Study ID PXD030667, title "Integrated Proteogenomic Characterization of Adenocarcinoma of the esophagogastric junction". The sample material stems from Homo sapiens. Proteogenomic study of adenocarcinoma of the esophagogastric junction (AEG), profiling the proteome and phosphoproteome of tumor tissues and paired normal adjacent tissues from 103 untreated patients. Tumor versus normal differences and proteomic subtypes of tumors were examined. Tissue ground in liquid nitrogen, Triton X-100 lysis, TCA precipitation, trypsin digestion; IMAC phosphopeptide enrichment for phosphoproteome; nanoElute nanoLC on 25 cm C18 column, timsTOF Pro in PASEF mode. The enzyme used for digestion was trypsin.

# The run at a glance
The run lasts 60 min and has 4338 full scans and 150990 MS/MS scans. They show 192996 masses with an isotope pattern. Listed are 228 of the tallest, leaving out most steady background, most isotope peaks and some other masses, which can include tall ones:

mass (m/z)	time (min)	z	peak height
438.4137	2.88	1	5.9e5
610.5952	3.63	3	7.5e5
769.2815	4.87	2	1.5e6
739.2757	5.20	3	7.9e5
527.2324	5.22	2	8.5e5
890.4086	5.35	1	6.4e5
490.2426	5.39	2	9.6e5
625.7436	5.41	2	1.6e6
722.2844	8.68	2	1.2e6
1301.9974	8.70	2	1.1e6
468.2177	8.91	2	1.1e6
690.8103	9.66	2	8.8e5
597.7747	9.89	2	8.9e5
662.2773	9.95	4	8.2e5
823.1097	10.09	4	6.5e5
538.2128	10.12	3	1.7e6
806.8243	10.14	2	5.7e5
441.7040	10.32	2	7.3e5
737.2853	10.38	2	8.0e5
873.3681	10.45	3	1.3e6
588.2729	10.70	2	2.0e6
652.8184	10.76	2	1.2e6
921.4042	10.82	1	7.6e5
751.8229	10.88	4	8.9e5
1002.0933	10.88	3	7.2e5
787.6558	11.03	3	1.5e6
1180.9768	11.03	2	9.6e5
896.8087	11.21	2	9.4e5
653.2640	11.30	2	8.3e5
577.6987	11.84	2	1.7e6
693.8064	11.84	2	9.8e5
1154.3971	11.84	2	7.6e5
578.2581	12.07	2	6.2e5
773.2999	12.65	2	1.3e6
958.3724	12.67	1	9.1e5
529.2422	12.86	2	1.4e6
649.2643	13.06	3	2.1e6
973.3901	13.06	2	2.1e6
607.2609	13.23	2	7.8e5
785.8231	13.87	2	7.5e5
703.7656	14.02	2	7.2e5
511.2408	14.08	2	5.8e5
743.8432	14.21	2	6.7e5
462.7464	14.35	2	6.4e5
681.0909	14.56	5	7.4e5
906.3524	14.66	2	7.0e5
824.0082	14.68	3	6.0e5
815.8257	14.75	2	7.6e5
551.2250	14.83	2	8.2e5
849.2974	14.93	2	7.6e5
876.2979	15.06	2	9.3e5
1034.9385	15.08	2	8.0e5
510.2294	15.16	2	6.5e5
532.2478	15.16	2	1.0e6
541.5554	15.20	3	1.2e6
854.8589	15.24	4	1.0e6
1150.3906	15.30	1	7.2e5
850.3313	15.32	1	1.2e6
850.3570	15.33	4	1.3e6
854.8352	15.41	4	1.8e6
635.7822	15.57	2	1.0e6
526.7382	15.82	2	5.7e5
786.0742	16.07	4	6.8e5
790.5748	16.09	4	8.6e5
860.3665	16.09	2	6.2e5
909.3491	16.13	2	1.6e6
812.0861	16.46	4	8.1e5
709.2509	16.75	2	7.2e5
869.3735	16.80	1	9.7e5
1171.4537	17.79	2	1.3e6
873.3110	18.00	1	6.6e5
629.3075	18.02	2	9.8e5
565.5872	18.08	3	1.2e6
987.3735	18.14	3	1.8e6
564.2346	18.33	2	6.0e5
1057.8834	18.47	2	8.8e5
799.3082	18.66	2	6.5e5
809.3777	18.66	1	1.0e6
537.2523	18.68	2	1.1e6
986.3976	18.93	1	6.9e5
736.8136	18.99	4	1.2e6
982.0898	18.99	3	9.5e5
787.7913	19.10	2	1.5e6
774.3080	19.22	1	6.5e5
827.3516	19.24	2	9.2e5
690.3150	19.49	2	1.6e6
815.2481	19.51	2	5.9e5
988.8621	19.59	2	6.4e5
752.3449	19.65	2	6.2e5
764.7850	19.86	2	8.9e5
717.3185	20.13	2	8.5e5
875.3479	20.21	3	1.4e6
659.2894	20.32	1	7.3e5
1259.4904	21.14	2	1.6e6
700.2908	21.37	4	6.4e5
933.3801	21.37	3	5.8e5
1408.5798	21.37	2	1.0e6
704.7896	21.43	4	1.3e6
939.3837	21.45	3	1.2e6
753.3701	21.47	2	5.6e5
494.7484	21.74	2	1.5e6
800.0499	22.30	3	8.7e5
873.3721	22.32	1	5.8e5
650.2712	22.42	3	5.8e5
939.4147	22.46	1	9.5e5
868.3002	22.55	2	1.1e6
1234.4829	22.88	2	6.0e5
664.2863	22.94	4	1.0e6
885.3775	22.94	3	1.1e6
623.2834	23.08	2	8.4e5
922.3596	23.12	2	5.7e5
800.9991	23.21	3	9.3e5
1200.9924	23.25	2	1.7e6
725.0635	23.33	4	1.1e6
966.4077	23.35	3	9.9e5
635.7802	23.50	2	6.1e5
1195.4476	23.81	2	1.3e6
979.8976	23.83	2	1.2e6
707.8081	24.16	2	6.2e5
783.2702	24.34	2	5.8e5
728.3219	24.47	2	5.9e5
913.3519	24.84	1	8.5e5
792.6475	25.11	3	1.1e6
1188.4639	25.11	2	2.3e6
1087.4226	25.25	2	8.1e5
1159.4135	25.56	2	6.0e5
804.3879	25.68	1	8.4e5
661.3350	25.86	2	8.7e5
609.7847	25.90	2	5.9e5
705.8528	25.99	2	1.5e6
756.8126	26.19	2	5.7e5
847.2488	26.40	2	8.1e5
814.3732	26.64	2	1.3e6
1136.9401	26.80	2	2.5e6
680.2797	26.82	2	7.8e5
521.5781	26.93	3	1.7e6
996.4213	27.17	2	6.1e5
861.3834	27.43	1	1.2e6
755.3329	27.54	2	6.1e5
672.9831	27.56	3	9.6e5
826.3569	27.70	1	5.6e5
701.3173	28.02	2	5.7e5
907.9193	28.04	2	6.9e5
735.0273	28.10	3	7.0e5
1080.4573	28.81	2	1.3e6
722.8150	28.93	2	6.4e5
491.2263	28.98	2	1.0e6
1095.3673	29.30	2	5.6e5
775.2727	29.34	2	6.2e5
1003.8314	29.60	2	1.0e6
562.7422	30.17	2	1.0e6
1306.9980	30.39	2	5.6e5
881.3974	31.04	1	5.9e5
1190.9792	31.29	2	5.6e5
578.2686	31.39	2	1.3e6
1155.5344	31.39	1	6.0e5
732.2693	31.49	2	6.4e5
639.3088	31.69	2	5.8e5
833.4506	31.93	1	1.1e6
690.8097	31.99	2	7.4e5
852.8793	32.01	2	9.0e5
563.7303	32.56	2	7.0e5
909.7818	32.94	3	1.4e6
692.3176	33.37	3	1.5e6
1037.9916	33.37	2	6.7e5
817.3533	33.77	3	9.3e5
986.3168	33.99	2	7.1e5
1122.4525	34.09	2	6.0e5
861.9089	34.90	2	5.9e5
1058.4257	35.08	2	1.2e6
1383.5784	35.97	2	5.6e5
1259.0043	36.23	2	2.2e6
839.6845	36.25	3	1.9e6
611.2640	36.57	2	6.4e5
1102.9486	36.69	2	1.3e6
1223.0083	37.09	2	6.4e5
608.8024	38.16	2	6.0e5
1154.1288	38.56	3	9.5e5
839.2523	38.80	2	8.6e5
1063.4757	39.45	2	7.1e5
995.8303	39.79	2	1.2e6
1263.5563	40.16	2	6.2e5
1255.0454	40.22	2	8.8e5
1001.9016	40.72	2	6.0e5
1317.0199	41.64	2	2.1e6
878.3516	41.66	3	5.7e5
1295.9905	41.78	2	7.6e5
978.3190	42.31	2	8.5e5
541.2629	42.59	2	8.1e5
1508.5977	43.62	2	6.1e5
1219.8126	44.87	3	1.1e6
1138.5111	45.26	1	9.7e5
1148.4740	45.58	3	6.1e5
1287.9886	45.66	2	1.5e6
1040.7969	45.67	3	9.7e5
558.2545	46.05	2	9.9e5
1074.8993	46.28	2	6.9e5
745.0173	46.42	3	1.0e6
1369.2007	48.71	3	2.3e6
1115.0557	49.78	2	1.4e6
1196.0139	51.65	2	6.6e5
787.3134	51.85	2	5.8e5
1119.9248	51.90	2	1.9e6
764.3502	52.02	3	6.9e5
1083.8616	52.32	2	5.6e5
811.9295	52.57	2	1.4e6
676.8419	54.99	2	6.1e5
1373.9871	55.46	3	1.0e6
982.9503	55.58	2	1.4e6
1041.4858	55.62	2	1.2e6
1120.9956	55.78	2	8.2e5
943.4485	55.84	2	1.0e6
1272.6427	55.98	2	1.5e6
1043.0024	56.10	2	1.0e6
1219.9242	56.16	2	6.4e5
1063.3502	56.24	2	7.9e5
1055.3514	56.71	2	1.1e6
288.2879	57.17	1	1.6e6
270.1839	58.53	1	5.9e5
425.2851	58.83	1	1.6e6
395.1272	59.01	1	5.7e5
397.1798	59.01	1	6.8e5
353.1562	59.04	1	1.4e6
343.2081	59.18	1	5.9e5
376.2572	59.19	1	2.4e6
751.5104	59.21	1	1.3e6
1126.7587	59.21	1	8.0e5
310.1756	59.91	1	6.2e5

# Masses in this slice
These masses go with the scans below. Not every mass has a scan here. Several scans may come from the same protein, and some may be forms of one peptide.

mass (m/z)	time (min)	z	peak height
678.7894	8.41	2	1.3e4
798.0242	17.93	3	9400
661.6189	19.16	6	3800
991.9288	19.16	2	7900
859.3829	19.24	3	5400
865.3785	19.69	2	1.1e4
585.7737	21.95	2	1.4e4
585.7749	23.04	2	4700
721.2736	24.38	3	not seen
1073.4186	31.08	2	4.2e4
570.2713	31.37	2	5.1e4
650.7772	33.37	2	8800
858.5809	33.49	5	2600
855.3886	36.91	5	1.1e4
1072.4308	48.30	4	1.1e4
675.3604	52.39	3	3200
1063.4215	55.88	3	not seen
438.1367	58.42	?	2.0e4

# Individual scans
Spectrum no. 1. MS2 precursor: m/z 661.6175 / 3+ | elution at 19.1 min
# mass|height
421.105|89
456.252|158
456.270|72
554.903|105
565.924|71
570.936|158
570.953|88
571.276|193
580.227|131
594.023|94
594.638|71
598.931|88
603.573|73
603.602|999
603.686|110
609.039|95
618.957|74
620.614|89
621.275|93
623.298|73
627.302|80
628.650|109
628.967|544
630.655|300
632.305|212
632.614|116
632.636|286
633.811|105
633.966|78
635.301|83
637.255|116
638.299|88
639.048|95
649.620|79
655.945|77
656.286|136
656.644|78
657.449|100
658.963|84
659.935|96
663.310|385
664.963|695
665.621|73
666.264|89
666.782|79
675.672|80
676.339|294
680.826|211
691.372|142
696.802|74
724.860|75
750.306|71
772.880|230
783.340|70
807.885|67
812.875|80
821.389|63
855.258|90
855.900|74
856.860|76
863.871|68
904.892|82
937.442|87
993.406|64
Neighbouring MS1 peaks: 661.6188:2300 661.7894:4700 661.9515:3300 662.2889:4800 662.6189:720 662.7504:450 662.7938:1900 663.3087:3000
Rank 1: SSPS(+79.97)PSPGQASETPHPRPS 60% / SS(+79.97)PSPSPGQASETPHPRPS 10% / SSPSPS(+79.97)PGQASETPHPRPS 5%
Ions assigned under the best match:
456.252,y4+
632.305,y12++
680.826,y13++
904.892,y17++
603.602,y17+++
623.298,y12-H2O++
855.900,y17-H3PO4++
421.105,b4-H2O+
628.967,parent-H3PO4+++
655.945,parent-NH3+++

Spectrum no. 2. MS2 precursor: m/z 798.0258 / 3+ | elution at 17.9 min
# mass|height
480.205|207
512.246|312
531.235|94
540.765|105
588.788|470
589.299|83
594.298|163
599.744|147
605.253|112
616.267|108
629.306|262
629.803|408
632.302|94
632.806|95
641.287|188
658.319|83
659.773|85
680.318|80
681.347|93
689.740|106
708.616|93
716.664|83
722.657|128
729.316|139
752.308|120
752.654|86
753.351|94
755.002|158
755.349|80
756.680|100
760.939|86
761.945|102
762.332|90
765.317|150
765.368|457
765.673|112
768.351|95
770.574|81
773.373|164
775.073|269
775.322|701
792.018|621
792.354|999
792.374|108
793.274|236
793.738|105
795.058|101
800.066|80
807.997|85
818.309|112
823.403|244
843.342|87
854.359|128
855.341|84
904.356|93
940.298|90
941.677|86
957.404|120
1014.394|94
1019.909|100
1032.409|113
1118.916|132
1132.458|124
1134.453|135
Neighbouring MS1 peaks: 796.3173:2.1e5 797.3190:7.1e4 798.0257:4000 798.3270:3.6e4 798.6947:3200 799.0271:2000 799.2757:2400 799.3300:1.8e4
Rank 1: EPRPNSSPS(+79.97)PSPGQASETPHPR 25% / EPRPNSS(+79.97)PSPSPGQASETPHPR 20% / EPRPNS(+79.97)SPSPSPGQASETPHPR 10%
Ions assigned under the best match:
823.403,y7+
588.788,y11++
632.302,y12++
722.657,y20+++
594.298,b5+
768.351,b7+
1032.409,b9+
1014.394,b9-H2O+
599.744,b11-H2O++
765.368,parent-H3PO4+++
792.018,parent-H2O+++
792.354,parent-NH3+++
632.806,y12++ 13C

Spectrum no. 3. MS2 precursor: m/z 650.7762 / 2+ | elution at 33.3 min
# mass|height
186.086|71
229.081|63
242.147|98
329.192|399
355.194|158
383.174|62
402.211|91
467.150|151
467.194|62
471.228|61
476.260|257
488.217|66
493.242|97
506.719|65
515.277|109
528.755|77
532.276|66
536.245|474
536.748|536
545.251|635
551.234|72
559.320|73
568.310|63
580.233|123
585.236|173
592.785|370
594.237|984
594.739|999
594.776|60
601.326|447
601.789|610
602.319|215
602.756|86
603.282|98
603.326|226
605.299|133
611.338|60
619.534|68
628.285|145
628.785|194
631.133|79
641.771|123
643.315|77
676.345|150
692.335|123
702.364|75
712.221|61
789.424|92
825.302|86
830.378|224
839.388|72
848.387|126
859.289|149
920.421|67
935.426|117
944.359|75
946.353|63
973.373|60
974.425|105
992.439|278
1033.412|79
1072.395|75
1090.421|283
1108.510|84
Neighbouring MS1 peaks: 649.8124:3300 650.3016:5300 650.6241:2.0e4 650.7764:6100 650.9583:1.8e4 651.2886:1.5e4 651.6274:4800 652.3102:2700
Rank 1: LPGSS(+79.97)SSEFPGR 50% / LPGSSS(+79.97)SEFPGR 45%
Ions assigned under the best match:
329.192,y3+
476.260,y4+
605.299,y5+
692.335,y6+
946.353,y8+
1033.412,y9+
1090.421,y10+
594.237,y11++
355.194,b4+
825.302,b8+
848.387,y8-H3PO4+
935.426,y9-H3PO4+
992.439,y10-H3PO4+
1072.395,y10-H2O+
545.251,y11-H3PO4++
585.236,y11-H2O++
601.789,parent-H3PO4++
641.771,parent-H2O++
594.739,y11++ 13C

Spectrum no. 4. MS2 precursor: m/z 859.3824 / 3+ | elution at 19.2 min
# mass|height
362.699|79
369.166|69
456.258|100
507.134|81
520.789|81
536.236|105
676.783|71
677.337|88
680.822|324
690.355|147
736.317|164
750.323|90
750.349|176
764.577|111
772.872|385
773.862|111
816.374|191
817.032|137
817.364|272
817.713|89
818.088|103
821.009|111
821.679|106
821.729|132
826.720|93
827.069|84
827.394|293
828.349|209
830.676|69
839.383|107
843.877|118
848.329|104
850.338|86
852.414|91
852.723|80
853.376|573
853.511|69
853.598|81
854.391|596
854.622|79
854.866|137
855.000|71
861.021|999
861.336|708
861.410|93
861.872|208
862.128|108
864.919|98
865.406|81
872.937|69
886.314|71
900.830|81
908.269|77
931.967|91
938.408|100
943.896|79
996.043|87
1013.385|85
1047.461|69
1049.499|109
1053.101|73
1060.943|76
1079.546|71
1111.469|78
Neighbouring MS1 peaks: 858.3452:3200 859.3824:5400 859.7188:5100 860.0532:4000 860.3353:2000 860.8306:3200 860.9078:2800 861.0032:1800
Rank 1: EPRPNSS(+79.97)PSPSPGQASETPHPRPS 40% / EPRPNS(+79.97)SPSPSPGQASETPHPRPS 15%
Ions assigned under the best match:
456.258,y4+
690.355,y6+
680.822,y13++
772.872,y15++
864.919,y17++
816.374,y23+++
848.329,b7+
943.896,b18++
1060.943,b20++
750.349,b7-H3PO4+
1111.469,b10-H2O+
676.783,b13-H2O++
826.720,parent-H3PO4+++
853.376,parent-H2O+++

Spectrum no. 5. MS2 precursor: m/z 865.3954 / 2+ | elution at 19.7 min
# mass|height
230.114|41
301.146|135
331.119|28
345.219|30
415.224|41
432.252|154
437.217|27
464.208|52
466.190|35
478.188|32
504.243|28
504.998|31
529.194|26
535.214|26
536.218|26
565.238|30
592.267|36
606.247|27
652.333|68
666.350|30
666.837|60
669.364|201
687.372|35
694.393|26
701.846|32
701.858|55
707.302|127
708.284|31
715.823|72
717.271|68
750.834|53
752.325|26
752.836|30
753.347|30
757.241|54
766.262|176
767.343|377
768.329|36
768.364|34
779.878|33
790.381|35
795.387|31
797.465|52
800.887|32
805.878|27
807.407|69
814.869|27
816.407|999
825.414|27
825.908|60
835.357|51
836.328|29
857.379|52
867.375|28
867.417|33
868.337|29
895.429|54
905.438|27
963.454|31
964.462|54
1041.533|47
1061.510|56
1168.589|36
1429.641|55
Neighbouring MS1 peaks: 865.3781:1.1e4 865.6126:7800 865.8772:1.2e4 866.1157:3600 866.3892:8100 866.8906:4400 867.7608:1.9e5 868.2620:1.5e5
Rank 1: TQAYQDQKPGT(+79.97)SGLR 90% / TQAYQDQKPGTS(+79.97)GLR 5%
Ions assigned under the best match:
345.219,y3+
432.252,y4+
767.343,y7+
895.429,y8+
1429.641,y12+
750.834,y13++
814.869,y14++
230.114,b2+
301.146,b3+
464.208,b4+
592.267,b5+
707.302,b6+
835.357,b7+
963.454,b8+
415.224,y4-NH3+
669.364,y7-H3PO4+
797.465,y8-H3PO4+
1168.589,y11-H3PO4+
666.350,y12-H3PO4++
701.858,y13-H3PO4++
805.878,y14-H2O++
816.407,parent-H3PO4++
478.188,internal AYQD
535.214,internal YQDQ

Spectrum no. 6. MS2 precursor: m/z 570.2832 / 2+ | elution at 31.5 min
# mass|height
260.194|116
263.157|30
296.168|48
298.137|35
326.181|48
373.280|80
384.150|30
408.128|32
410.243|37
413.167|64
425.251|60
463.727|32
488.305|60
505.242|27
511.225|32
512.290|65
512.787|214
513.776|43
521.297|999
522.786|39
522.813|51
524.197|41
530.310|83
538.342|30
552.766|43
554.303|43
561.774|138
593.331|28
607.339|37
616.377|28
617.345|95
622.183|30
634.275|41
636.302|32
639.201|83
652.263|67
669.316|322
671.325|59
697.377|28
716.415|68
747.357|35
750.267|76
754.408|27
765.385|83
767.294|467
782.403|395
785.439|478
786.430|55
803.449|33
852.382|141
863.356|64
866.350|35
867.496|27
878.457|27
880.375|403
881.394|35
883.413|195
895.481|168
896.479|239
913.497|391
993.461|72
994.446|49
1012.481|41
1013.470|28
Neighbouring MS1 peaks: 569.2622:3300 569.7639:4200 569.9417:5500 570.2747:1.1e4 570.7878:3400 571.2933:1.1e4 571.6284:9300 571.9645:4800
Rank 1: KQS(+79.97)VEDILK 99%
Ions assigned:
260.194,y2+
373.280,y3+
488.305,y4+
617.345,y5+
716.415,y6+
883.413,y7+
652.263,b5+
767.294,b6+
384.150,b6++
880.375,b7+
993.461,b8+
785.439,y7-H3PO4+
913.497,y8-H3PO4+
994.446,y8-NH3+
326.181,b3-H3PO4+
425.251,b4-H3PO4+
669.316,b6-H3PO4+
750.267,b6-NH3+
782.403,b7-H3PO4+
863.356,b7-NH3+
895.481,b8-H3PO4+
852.382,a7+
521.297,parent-H3PO4++
561.774,parent-NH3++

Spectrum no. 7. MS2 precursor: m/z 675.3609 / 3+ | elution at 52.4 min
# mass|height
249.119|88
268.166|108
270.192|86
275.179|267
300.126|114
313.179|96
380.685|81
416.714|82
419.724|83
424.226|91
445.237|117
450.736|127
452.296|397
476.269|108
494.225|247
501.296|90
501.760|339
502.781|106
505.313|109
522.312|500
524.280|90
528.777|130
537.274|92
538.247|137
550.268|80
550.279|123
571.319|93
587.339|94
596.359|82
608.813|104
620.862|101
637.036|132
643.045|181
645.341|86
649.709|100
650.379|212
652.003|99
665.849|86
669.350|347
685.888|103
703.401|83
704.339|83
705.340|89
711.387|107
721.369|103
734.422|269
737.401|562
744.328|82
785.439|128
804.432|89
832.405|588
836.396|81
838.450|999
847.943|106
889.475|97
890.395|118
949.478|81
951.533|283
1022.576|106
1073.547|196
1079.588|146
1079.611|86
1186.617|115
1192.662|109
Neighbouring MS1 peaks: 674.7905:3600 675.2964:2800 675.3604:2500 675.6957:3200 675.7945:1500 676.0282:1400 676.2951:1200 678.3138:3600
Rank 1: RLS(+79.97)LPGQLGALTSQPLHR 99%
Ions assigned:
522.312,y4+
650.379,y5+
737.401,y6+
838.450,y7+
419.724,y7++
951.533,y8+
476.269,y8++
1022.576,y9+
1079.588,y10+
1192.662,y11+
270.192,b2+
550.279,b4+
704.339,b6+
832.405,b7+
416.714,b7++
501.760,b9++
1073.547,b10+
537.274,b10++
1186.617,b11+
502.781,y9-H2O++
785.439,y15-H2O++
452.296,b4-H3PO4+
275.179,b5-H3PO4++
734.422,b7-H3PO4+
847.943,b16-H2O++
669.350,parent-H2O+++
268.166,internal LPG
524.280,internal PGQLGA

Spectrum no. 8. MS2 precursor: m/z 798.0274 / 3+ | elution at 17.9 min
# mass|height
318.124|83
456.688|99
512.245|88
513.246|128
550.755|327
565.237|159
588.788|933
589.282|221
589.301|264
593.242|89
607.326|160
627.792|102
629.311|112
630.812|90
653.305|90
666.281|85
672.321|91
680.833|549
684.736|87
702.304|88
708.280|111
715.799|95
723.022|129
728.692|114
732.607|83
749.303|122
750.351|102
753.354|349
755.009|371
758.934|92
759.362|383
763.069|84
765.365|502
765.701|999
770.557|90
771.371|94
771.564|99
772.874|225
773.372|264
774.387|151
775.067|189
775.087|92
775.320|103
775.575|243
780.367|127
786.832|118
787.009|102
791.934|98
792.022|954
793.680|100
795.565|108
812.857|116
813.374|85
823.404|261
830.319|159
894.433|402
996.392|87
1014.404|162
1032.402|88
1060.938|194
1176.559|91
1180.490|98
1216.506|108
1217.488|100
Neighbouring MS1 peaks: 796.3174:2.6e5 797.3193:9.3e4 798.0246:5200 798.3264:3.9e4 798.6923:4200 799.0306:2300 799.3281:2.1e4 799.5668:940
Rank 1: EPRPNSS(+79.97)PSPSPGQASETPHPR 65% / EPRPNS(+79.97)SPSPSPGQASETPHPR 25%
Ions assigned under the best match:
607.326,y5+
823.404,y7+
894.433,y8+
1176.559,y11+
588.788,y11++
680.833,y13++
772.874,y15++
755.009,y21+++
1032.402,b9+
565.237,b10++
1216.506,b11+
1060.938,b20++
672.321,y13-NH3++
750.351,b7-H3PO4+
830.319,b7-H2O+
1014.404,b9-H2O+
765.365,parent-H3PO4+++
792.022,parent-H2O+++
765.701,parent-H3PO4+++ 13C
773.372,y15++ 13C

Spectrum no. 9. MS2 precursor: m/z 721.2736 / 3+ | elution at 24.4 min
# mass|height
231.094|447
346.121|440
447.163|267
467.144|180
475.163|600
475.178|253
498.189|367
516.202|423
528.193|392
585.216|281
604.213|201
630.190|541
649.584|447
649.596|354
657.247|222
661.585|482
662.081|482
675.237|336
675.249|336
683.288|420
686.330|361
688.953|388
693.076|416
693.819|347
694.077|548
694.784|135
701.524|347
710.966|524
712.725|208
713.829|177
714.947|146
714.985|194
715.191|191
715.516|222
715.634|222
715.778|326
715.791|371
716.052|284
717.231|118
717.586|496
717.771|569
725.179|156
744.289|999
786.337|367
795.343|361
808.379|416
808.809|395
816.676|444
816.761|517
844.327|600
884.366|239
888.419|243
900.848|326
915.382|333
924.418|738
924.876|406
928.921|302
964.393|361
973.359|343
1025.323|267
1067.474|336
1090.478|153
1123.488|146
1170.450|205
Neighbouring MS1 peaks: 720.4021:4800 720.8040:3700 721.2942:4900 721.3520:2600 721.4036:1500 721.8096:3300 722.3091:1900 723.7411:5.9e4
Rank 1: TDEEAEGPY(+79.97)SDNEM(+15.99)LTHK 80% / TDEEAEGPYS(+79.97)DNEM(+15.99)LTHK 10%
Ions assigned under the best match:
888.419,y7+
1090.478,y9+
715.791,y11++
744.289,y12++
808.809,y13++
844.327,y14++
973.359,y16++
346.121,b3+
475.163,b4+
675.249,b6+
528.193,b5-H2O+

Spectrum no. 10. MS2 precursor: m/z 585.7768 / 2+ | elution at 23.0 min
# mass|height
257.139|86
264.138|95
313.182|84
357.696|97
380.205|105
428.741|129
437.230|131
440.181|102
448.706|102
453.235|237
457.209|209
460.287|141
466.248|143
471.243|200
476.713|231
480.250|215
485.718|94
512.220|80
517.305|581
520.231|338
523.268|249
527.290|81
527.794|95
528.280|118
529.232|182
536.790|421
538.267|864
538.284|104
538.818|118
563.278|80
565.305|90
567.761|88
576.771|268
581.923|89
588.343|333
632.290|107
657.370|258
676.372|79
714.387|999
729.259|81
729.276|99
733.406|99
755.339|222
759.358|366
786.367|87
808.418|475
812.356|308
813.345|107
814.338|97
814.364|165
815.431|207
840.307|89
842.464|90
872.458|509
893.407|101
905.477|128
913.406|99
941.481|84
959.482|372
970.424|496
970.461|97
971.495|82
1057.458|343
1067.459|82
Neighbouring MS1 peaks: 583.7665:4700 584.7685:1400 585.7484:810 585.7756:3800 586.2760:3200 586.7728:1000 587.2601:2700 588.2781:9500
Rank 1: LSGTGS(+79.97)AGATIR 99%
Ions assigned:
460.287,y4+
517.305,y5+
588.343,y6+
755.339,y7+
812.356,y8+
913.406,y9+
457.209,y9++
970.424,y10+
485.718,y10++
1057.458,y11+
529.232,y11++
714.387,y8-H3PO4+
357.696,y8-H3PO4++
815.431,y9-H3PO4+
872.458,y10-H3PO4+
476.713,y10-H2O++
959.482,y11-H3PO4+
480.250,y11-H3PO4++
520.231,y11-H2O++
536.790,parent-H3PO4++
576.771,parent-H2O++

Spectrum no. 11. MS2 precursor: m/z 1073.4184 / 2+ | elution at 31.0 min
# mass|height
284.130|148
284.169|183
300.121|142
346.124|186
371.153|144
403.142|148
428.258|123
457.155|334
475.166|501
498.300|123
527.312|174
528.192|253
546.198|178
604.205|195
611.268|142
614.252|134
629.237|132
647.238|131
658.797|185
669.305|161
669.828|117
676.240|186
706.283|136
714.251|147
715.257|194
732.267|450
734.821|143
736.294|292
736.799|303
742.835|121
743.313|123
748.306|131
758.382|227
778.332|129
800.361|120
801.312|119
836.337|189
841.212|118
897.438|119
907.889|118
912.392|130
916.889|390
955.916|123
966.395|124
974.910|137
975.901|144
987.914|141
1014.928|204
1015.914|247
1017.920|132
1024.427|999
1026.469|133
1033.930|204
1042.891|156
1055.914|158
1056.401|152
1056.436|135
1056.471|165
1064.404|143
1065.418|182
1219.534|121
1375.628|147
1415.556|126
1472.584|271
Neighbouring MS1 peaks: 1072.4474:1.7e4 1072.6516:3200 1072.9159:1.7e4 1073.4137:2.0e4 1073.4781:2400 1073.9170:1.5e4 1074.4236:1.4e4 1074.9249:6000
Rank 1: TDEEAEGPYS(+79.97)DNEMLTHK 95%
Ions assigned:
284.169,y2+
498.300,y4+
758.382,y6+
736.294,y12++
836.337,y14++
346.124,b3+
475.166,b4+
546.198,b5+
732.267,b7+
1056.471,y9-H3PO4+
1219.534,y10-H3PO4+
658.797,y11-H3PO4++
457.155,b4-H2O+
528.192,b5-H2O+
714.251,b7-H2O+
1024.427,parent-H3PO4++
1064.404,parent-H2O++
736.799,y12++ 13C

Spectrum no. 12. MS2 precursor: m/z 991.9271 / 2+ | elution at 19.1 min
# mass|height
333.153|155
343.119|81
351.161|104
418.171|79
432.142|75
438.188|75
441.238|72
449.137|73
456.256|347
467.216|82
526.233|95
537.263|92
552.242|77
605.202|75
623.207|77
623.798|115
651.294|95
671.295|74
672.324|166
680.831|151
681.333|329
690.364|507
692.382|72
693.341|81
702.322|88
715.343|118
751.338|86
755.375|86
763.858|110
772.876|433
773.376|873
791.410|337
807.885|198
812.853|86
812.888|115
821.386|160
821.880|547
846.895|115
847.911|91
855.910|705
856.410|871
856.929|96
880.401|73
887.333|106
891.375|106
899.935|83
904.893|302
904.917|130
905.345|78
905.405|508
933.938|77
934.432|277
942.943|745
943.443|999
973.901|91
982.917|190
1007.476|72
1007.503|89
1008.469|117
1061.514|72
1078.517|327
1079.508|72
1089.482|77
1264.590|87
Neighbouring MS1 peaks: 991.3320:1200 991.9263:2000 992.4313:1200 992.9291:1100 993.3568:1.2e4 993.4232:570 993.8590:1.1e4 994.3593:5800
Rank 1: SSPSPS(+79.97)PGQASETPHPRPS 55% / SSPS(+79.97)PSPGQASETPHPRPS 35%
Ions assigned under the best match:
456.256,y4+
690.364,y6+
791.410,y7+
1007.503,y9+
1078.517,y10+
680.831,y13++
812.853,y15++
904.893,y17++
623.207,b6+
905.345,b9+
1061.514,y10-NH3+
623.798,y12-NH3++
672.324,y13-NH3++
715.343,y14-H3PO4++
855.910,y17-H3PO4++
438.188,b5-H2O+
605.202,b6-H2O+
887.333,b9-H2O+
763.858,b16-H3PO4++
942.943,parent-H3PO4++
982.917,parent-H2O++
856.410,y17-H3PO4++ 13C
943.443,parent-H3PO4++ 13C

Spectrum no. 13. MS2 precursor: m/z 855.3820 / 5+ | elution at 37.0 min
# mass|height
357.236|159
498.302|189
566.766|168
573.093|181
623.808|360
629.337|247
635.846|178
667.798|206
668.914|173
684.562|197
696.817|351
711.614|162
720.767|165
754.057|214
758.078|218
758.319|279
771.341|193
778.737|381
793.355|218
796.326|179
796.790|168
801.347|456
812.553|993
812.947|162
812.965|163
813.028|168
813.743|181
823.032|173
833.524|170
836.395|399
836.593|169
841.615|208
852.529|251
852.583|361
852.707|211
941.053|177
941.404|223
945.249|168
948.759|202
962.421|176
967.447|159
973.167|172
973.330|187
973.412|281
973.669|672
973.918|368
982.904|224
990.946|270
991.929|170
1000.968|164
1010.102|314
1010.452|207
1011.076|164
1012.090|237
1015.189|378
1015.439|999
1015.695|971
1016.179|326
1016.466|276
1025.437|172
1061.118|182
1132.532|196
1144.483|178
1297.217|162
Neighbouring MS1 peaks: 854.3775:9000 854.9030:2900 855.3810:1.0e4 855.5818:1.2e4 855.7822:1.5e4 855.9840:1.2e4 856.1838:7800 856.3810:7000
Rank 1: S(+79.97)KPAPSESAGYGIPLKDGDEKTDEEAEGPYSDNEMLTHK 30% / SKPAPSESAGY(+79.97)GIPLKDGDEKTDEEAEGPYSDNEMLTHK 15% / SKPAPSESAGYGIPLKDGDEKTDEEAEGPY(+79.97)SDNEMLTHK 5% / SKPAPS(+79.97)ESAGYGIPLKDGDEKTDEEAEGPYSDNEMLTHK 5%
Ions assigned under the best match:
498.302,y4+
629.337,y5+
667.798,y11++
982.904,y17++
973.918,y17-H2O++
967.447,b19-NH3++

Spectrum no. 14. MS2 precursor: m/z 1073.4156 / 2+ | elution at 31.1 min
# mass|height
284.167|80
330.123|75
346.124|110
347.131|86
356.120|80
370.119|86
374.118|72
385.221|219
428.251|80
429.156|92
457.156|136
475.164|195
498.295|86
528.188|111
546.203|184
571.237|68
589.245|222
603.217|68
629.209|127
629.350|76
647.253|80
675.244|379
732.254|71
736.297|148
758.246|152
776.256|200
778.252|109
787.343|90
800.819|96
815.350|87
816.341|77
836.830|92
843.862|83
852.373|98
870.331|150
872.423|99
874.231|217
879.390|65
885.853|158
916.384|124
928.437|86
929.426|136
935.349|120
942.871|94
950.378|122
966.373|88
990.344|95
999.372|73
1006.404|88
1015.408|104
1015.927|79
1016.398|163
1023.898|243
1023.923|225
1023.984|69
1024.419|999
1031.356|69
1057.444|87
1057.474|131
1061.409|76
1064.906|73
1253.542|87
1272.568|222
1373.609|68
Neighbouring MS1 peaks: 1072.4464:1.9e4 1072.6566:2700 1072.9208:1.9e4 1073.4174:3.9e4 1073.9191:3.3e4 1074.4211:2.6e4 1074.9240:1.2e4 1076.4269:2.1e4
The same precursor as scan 11 and at about the same time. Recurring here: that scan's b3+, b4+, b5+, b7+, y2+, y4+ and y12++.
Rank 1: TDEEAEGPYS(+79.97)DNEMLTHK 98%
Ions assigned:
284.167,y2+
385.221,y3+
498.295,y4+
629.350,y5+
872.423,y7+
736.297,y12++
800.819,y13++
346.124,b3+
475.164,b4+
546.203,b5+
675.244,b6+
732.254,b7+
1373.609,y12-H3PO4+
787.343,y14-H3PO4++
916.384,y16-H3PO4++
457.156,b4-H2O+
528.188,b5-H2O+
1061.409,b10-H3PO4+
647.253,a6+
1024.419,parent-H3PO4++
1064.906,parent-NH3++
374.118,internal DEE

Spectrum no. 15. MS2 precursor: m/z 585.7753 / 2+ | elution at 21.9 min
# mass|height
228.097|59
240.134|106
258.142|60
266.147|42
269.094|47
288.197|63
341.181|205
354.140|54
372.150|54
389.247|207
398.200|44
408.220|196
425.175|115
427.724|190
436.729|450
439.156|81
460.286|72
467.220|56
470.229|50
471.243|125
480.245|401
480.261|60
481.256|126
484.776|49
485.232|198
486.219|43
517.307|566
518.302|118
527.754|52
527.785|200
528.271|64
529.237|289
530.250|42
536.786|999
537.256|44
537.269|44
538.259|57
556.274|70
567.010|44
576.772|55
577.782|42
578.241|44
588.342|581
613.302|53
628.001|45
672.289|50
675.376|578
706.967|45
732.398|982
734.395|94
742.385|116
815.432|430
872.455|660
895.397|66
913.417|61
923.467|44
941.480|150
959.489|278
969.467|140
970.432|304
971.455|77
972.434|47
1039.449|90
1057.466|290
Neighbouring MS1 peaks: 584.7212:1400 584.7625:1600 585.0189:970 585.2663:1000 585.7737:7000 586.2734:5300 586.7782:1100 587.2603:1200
The same precursor as scan 10. A modification may sit on another residue here, which would move the fragments between the two sites. The peaks in common include scan 10's y4+, y5+, y6+, y9+, y10+, y11+ and y11++.
Rank 1: LSGT(+79.97)GSAGATIR 99%
Ions assigned:
288.197,y2+
389.247,y3+
460.286,y4+
517.307,y5+
588.342,y6+
675.376,y7+
732.398,y8+
913.417,y9+
970.432,y10+
1057.466,y11+
529.237,y11++
258.142,b3+
439.156,b4+
815.432,y9-H3PO4+
895.397,y9-H2O+
408.220,y9-H3PO4++
872.455,y10-H3PO4+
436.729,y10-H3PO4++
959.489,y11-H3PO4+
1039.449,y11-H2O+
480.245,y11-H3PO4++
240.134,b3-H2O+
341.181,b4-H3PO4+
398.200,b5-H3PO4+
485.232,b6-H3PO4+
556.274,b7-H3PO4+
613.302,b8-H3PO4+
536.786,parent-H3PO4++
576.772,parent-H2O++

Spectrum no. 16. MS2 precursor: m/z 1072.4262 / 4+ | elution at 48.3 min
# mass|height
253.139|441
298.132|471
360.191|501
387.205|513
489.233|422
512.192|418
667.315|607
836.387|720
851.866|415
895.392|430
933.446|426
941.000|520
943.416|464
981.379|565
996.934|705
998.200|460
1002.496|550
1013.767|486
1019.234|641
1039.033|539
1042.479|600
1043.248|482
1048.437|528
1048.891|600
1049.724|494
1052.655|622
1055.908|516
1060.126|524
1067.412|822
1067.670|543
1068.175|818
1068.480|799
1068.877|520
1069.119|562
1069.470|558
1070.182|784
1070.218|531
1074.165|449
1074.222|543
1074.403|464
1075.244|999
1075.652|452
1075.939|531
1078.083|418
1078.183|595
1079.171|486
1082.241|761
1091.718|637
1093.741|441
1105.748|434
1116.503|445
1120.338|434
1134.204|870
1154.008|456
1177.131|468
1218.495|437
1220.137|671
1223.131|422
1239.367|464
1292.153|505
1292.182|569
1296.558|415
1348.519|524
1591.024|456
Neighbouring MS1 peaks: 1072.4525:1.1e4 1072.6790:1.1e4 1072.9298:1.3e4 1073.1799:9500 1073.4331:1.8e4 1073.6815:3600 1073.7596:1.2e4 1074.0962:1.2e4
Rank 1: no confident match

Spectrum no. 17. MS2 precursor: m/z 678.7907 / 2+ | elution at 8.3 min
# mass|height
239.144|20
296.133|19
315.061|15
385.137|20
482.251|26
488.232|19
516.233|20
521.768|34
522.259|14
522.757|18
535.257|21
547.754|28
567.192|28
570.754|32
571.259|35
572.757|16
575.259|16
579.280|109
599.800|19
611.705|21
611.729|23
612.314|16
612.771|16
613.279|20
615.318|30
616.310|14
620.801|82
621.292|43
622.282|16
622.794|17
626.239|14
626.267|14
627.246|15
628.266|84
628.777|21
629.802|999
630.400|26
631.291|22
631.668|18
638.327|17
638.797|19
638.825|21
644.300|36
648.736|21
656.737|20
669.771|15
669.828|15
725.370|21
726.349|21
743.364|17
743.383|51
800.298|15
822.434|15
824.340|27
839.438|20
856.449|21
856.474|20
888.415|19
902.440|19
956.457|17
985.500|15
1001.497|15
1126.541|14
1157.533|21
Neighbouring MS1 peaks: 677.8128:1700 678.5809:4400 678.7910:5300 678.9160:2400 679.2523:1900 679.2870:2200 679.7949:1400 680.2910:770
Rank 1: unassigned

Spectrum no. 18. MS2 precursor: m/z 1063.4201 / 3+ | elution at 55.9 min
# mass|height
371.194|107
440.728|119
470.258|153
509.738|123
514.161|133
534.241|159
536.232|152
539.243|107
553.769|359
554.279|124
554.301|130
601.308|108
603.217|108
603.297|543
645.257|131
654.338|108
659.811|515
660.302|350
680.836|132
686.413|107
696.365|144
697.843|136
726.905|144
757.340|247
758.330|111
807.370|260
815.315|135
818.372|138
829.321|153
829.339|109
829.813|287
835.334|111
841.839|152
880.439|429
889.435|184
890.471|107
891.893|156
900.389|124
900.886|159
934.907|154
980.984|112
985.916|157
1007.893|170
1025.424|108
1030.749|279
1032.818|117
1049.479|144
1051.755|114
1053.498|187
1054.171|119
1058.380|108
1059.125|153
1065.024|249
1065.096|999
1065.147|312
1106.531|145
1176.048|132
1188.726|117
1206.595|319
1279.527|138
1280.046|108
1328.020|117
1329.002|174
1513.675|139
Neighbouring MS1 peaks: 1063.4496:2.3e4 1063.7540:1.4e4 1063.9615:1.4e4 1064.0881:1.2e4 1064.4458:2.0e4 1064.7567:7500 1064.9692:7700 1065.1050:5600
Rank 1: GMPTFPWDEDPEEDGS(+79.97)PDPEPSPEPEPK 90%
Ions assigned:
470.258,y4+
696.365,y6+
880.439,y8+
440.728,y8++
1106.531,y10+
553.769,y10++
659.811,y12++
829.339,y15++
1328.020,y23++
534.241,b5+
1030.749,parent-H3PO4+++
536.232,internal PDPEP

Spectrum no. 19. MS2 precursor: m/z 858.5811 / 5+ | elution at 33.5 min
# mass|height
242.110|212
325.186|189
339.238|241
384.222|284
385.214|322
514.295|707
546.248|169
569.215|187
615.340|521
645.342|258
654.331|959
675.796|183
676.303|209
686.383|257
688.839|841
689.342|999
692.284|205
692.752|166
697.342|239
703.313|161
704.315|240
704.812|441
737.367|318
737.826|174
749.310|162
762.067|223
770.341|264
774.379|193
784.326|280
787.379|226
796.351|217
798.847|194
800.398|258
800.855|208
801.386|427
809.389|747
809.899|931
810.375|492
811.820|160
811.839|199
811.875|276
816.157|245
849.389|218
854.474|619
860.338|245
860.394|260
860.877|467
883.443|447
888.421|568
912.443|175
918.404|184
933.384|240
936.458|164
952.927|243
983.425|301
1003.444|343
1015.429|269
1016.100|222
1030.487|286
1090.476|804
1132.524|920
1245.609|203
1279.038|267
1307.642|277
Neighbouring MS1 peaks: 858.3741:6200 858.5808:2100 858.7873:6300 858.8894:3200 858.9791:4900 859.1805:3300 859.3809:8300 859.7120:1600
Rank 1: SKPAPSESAGYGIPLKDGDEKT(+79.97)DEEAEGPYSDNEM(+15.99)LTHK 85%
Ions assigned:
385.214,y3+
645.342,y5+
774.379,y6+
888.421,y7+
1003.444,y8+
1090.476,y9+
675.796,y11++
704.315,y12++
933.384,y16++
1015.429,y26+++
384.222,b4+
697.342,b7+
912.443,b10+
1132.524,b12+
1245.609,b13+
918.404,b26+++
339.238,internal PLK
676.303,y11++ 13C

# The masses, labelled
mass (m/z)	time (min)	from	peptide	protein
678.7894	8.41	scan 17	unassigned	-
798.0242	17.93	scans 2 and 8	EPRPNSS(+79.97)PSPSPGQASETPHPR (site uncertain)	SULT2B1
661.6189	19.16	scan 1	SSPS(+79.97)PSPGQASETPHPRPS (uncertain)	SULT2B1, if the peptide is right
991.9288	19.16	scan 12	SSPSPS(+79.97)PGQASETPHPRPS (site uncertain)	SULT2B1
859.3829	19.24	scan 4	EPRPNSS(+79.97)PSPSPGQASETPHPRPS (only a guess)	SULT2B1, if the peptide is right
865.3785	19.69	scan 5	TQAYQDQKPGT(+79.97)SGLR (site uncertain)	PGM1
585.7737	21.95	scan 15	LSGT(+79.97)GSAGATIR	PGM1
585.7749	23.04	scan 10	LSGTGS(+79.97)AGATIR	PGM1
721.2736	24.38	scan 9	TDEEAEGPY(+79.97)SDNEM(+15.99)LTHK (site uncertain)	REEP3
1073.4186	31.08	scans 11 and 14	TDEEAEGPYS(+79.97)DNEMLTHK	REEP3
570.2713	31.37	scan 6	KQS(+79.97)VEDILK	PGM1
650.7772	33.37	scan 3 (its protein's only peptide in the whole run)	LPGSS(+79.97)SSEFPGR (site uncertain)	PGGHG (rests on one peptide)
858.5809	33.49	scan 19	SKPAPSESAGYGIPLKDGDEKT(+79.97)DEEAEGPYSDNEM(+15.99)LTHK	REEP3
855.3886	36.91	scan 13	S(+79.97)KPAPSESAGYGIPLKDGDEKTDEEAEGPYSDNEMLTHK (only a guess)	REEP3, if the peptide is right
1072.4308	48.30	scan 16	unassigned	-
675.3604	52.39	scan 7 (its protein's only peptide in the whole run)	RLS(+79.97)LPGQLGALTSQPLHR	KCNH2 (rests on one peptide)
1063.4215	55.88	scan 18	GMPTFPWDEDPEEDGS(+79.97)PDPEPSPEPEPK	SULT2B1
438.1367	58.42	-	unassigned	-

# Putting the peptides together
- Scans 5, 6, 10 and 15: 3 peptides of Phosphoglucomutase-1 (PGM1, P36871). These scans cover residues 9-23, 406-414 and 504-515 of its 562 residues.
- Scans 8, 12 and 18: 3 peptides of Sulfotransferase 2B1 (SULT2B1, O00204). These scans cover residues 303-330 and 342-365 of its 365 residues. Scans 1, 2 and 4 may belong here too.
- Scans 9, 11, 14 and 19: 2 peptides of Receptor expression-enhancing protein 3 (REEP3, Q6NUK4). These scans cover residues 180-218 of its 255 residues. Scan 13 may belong here too.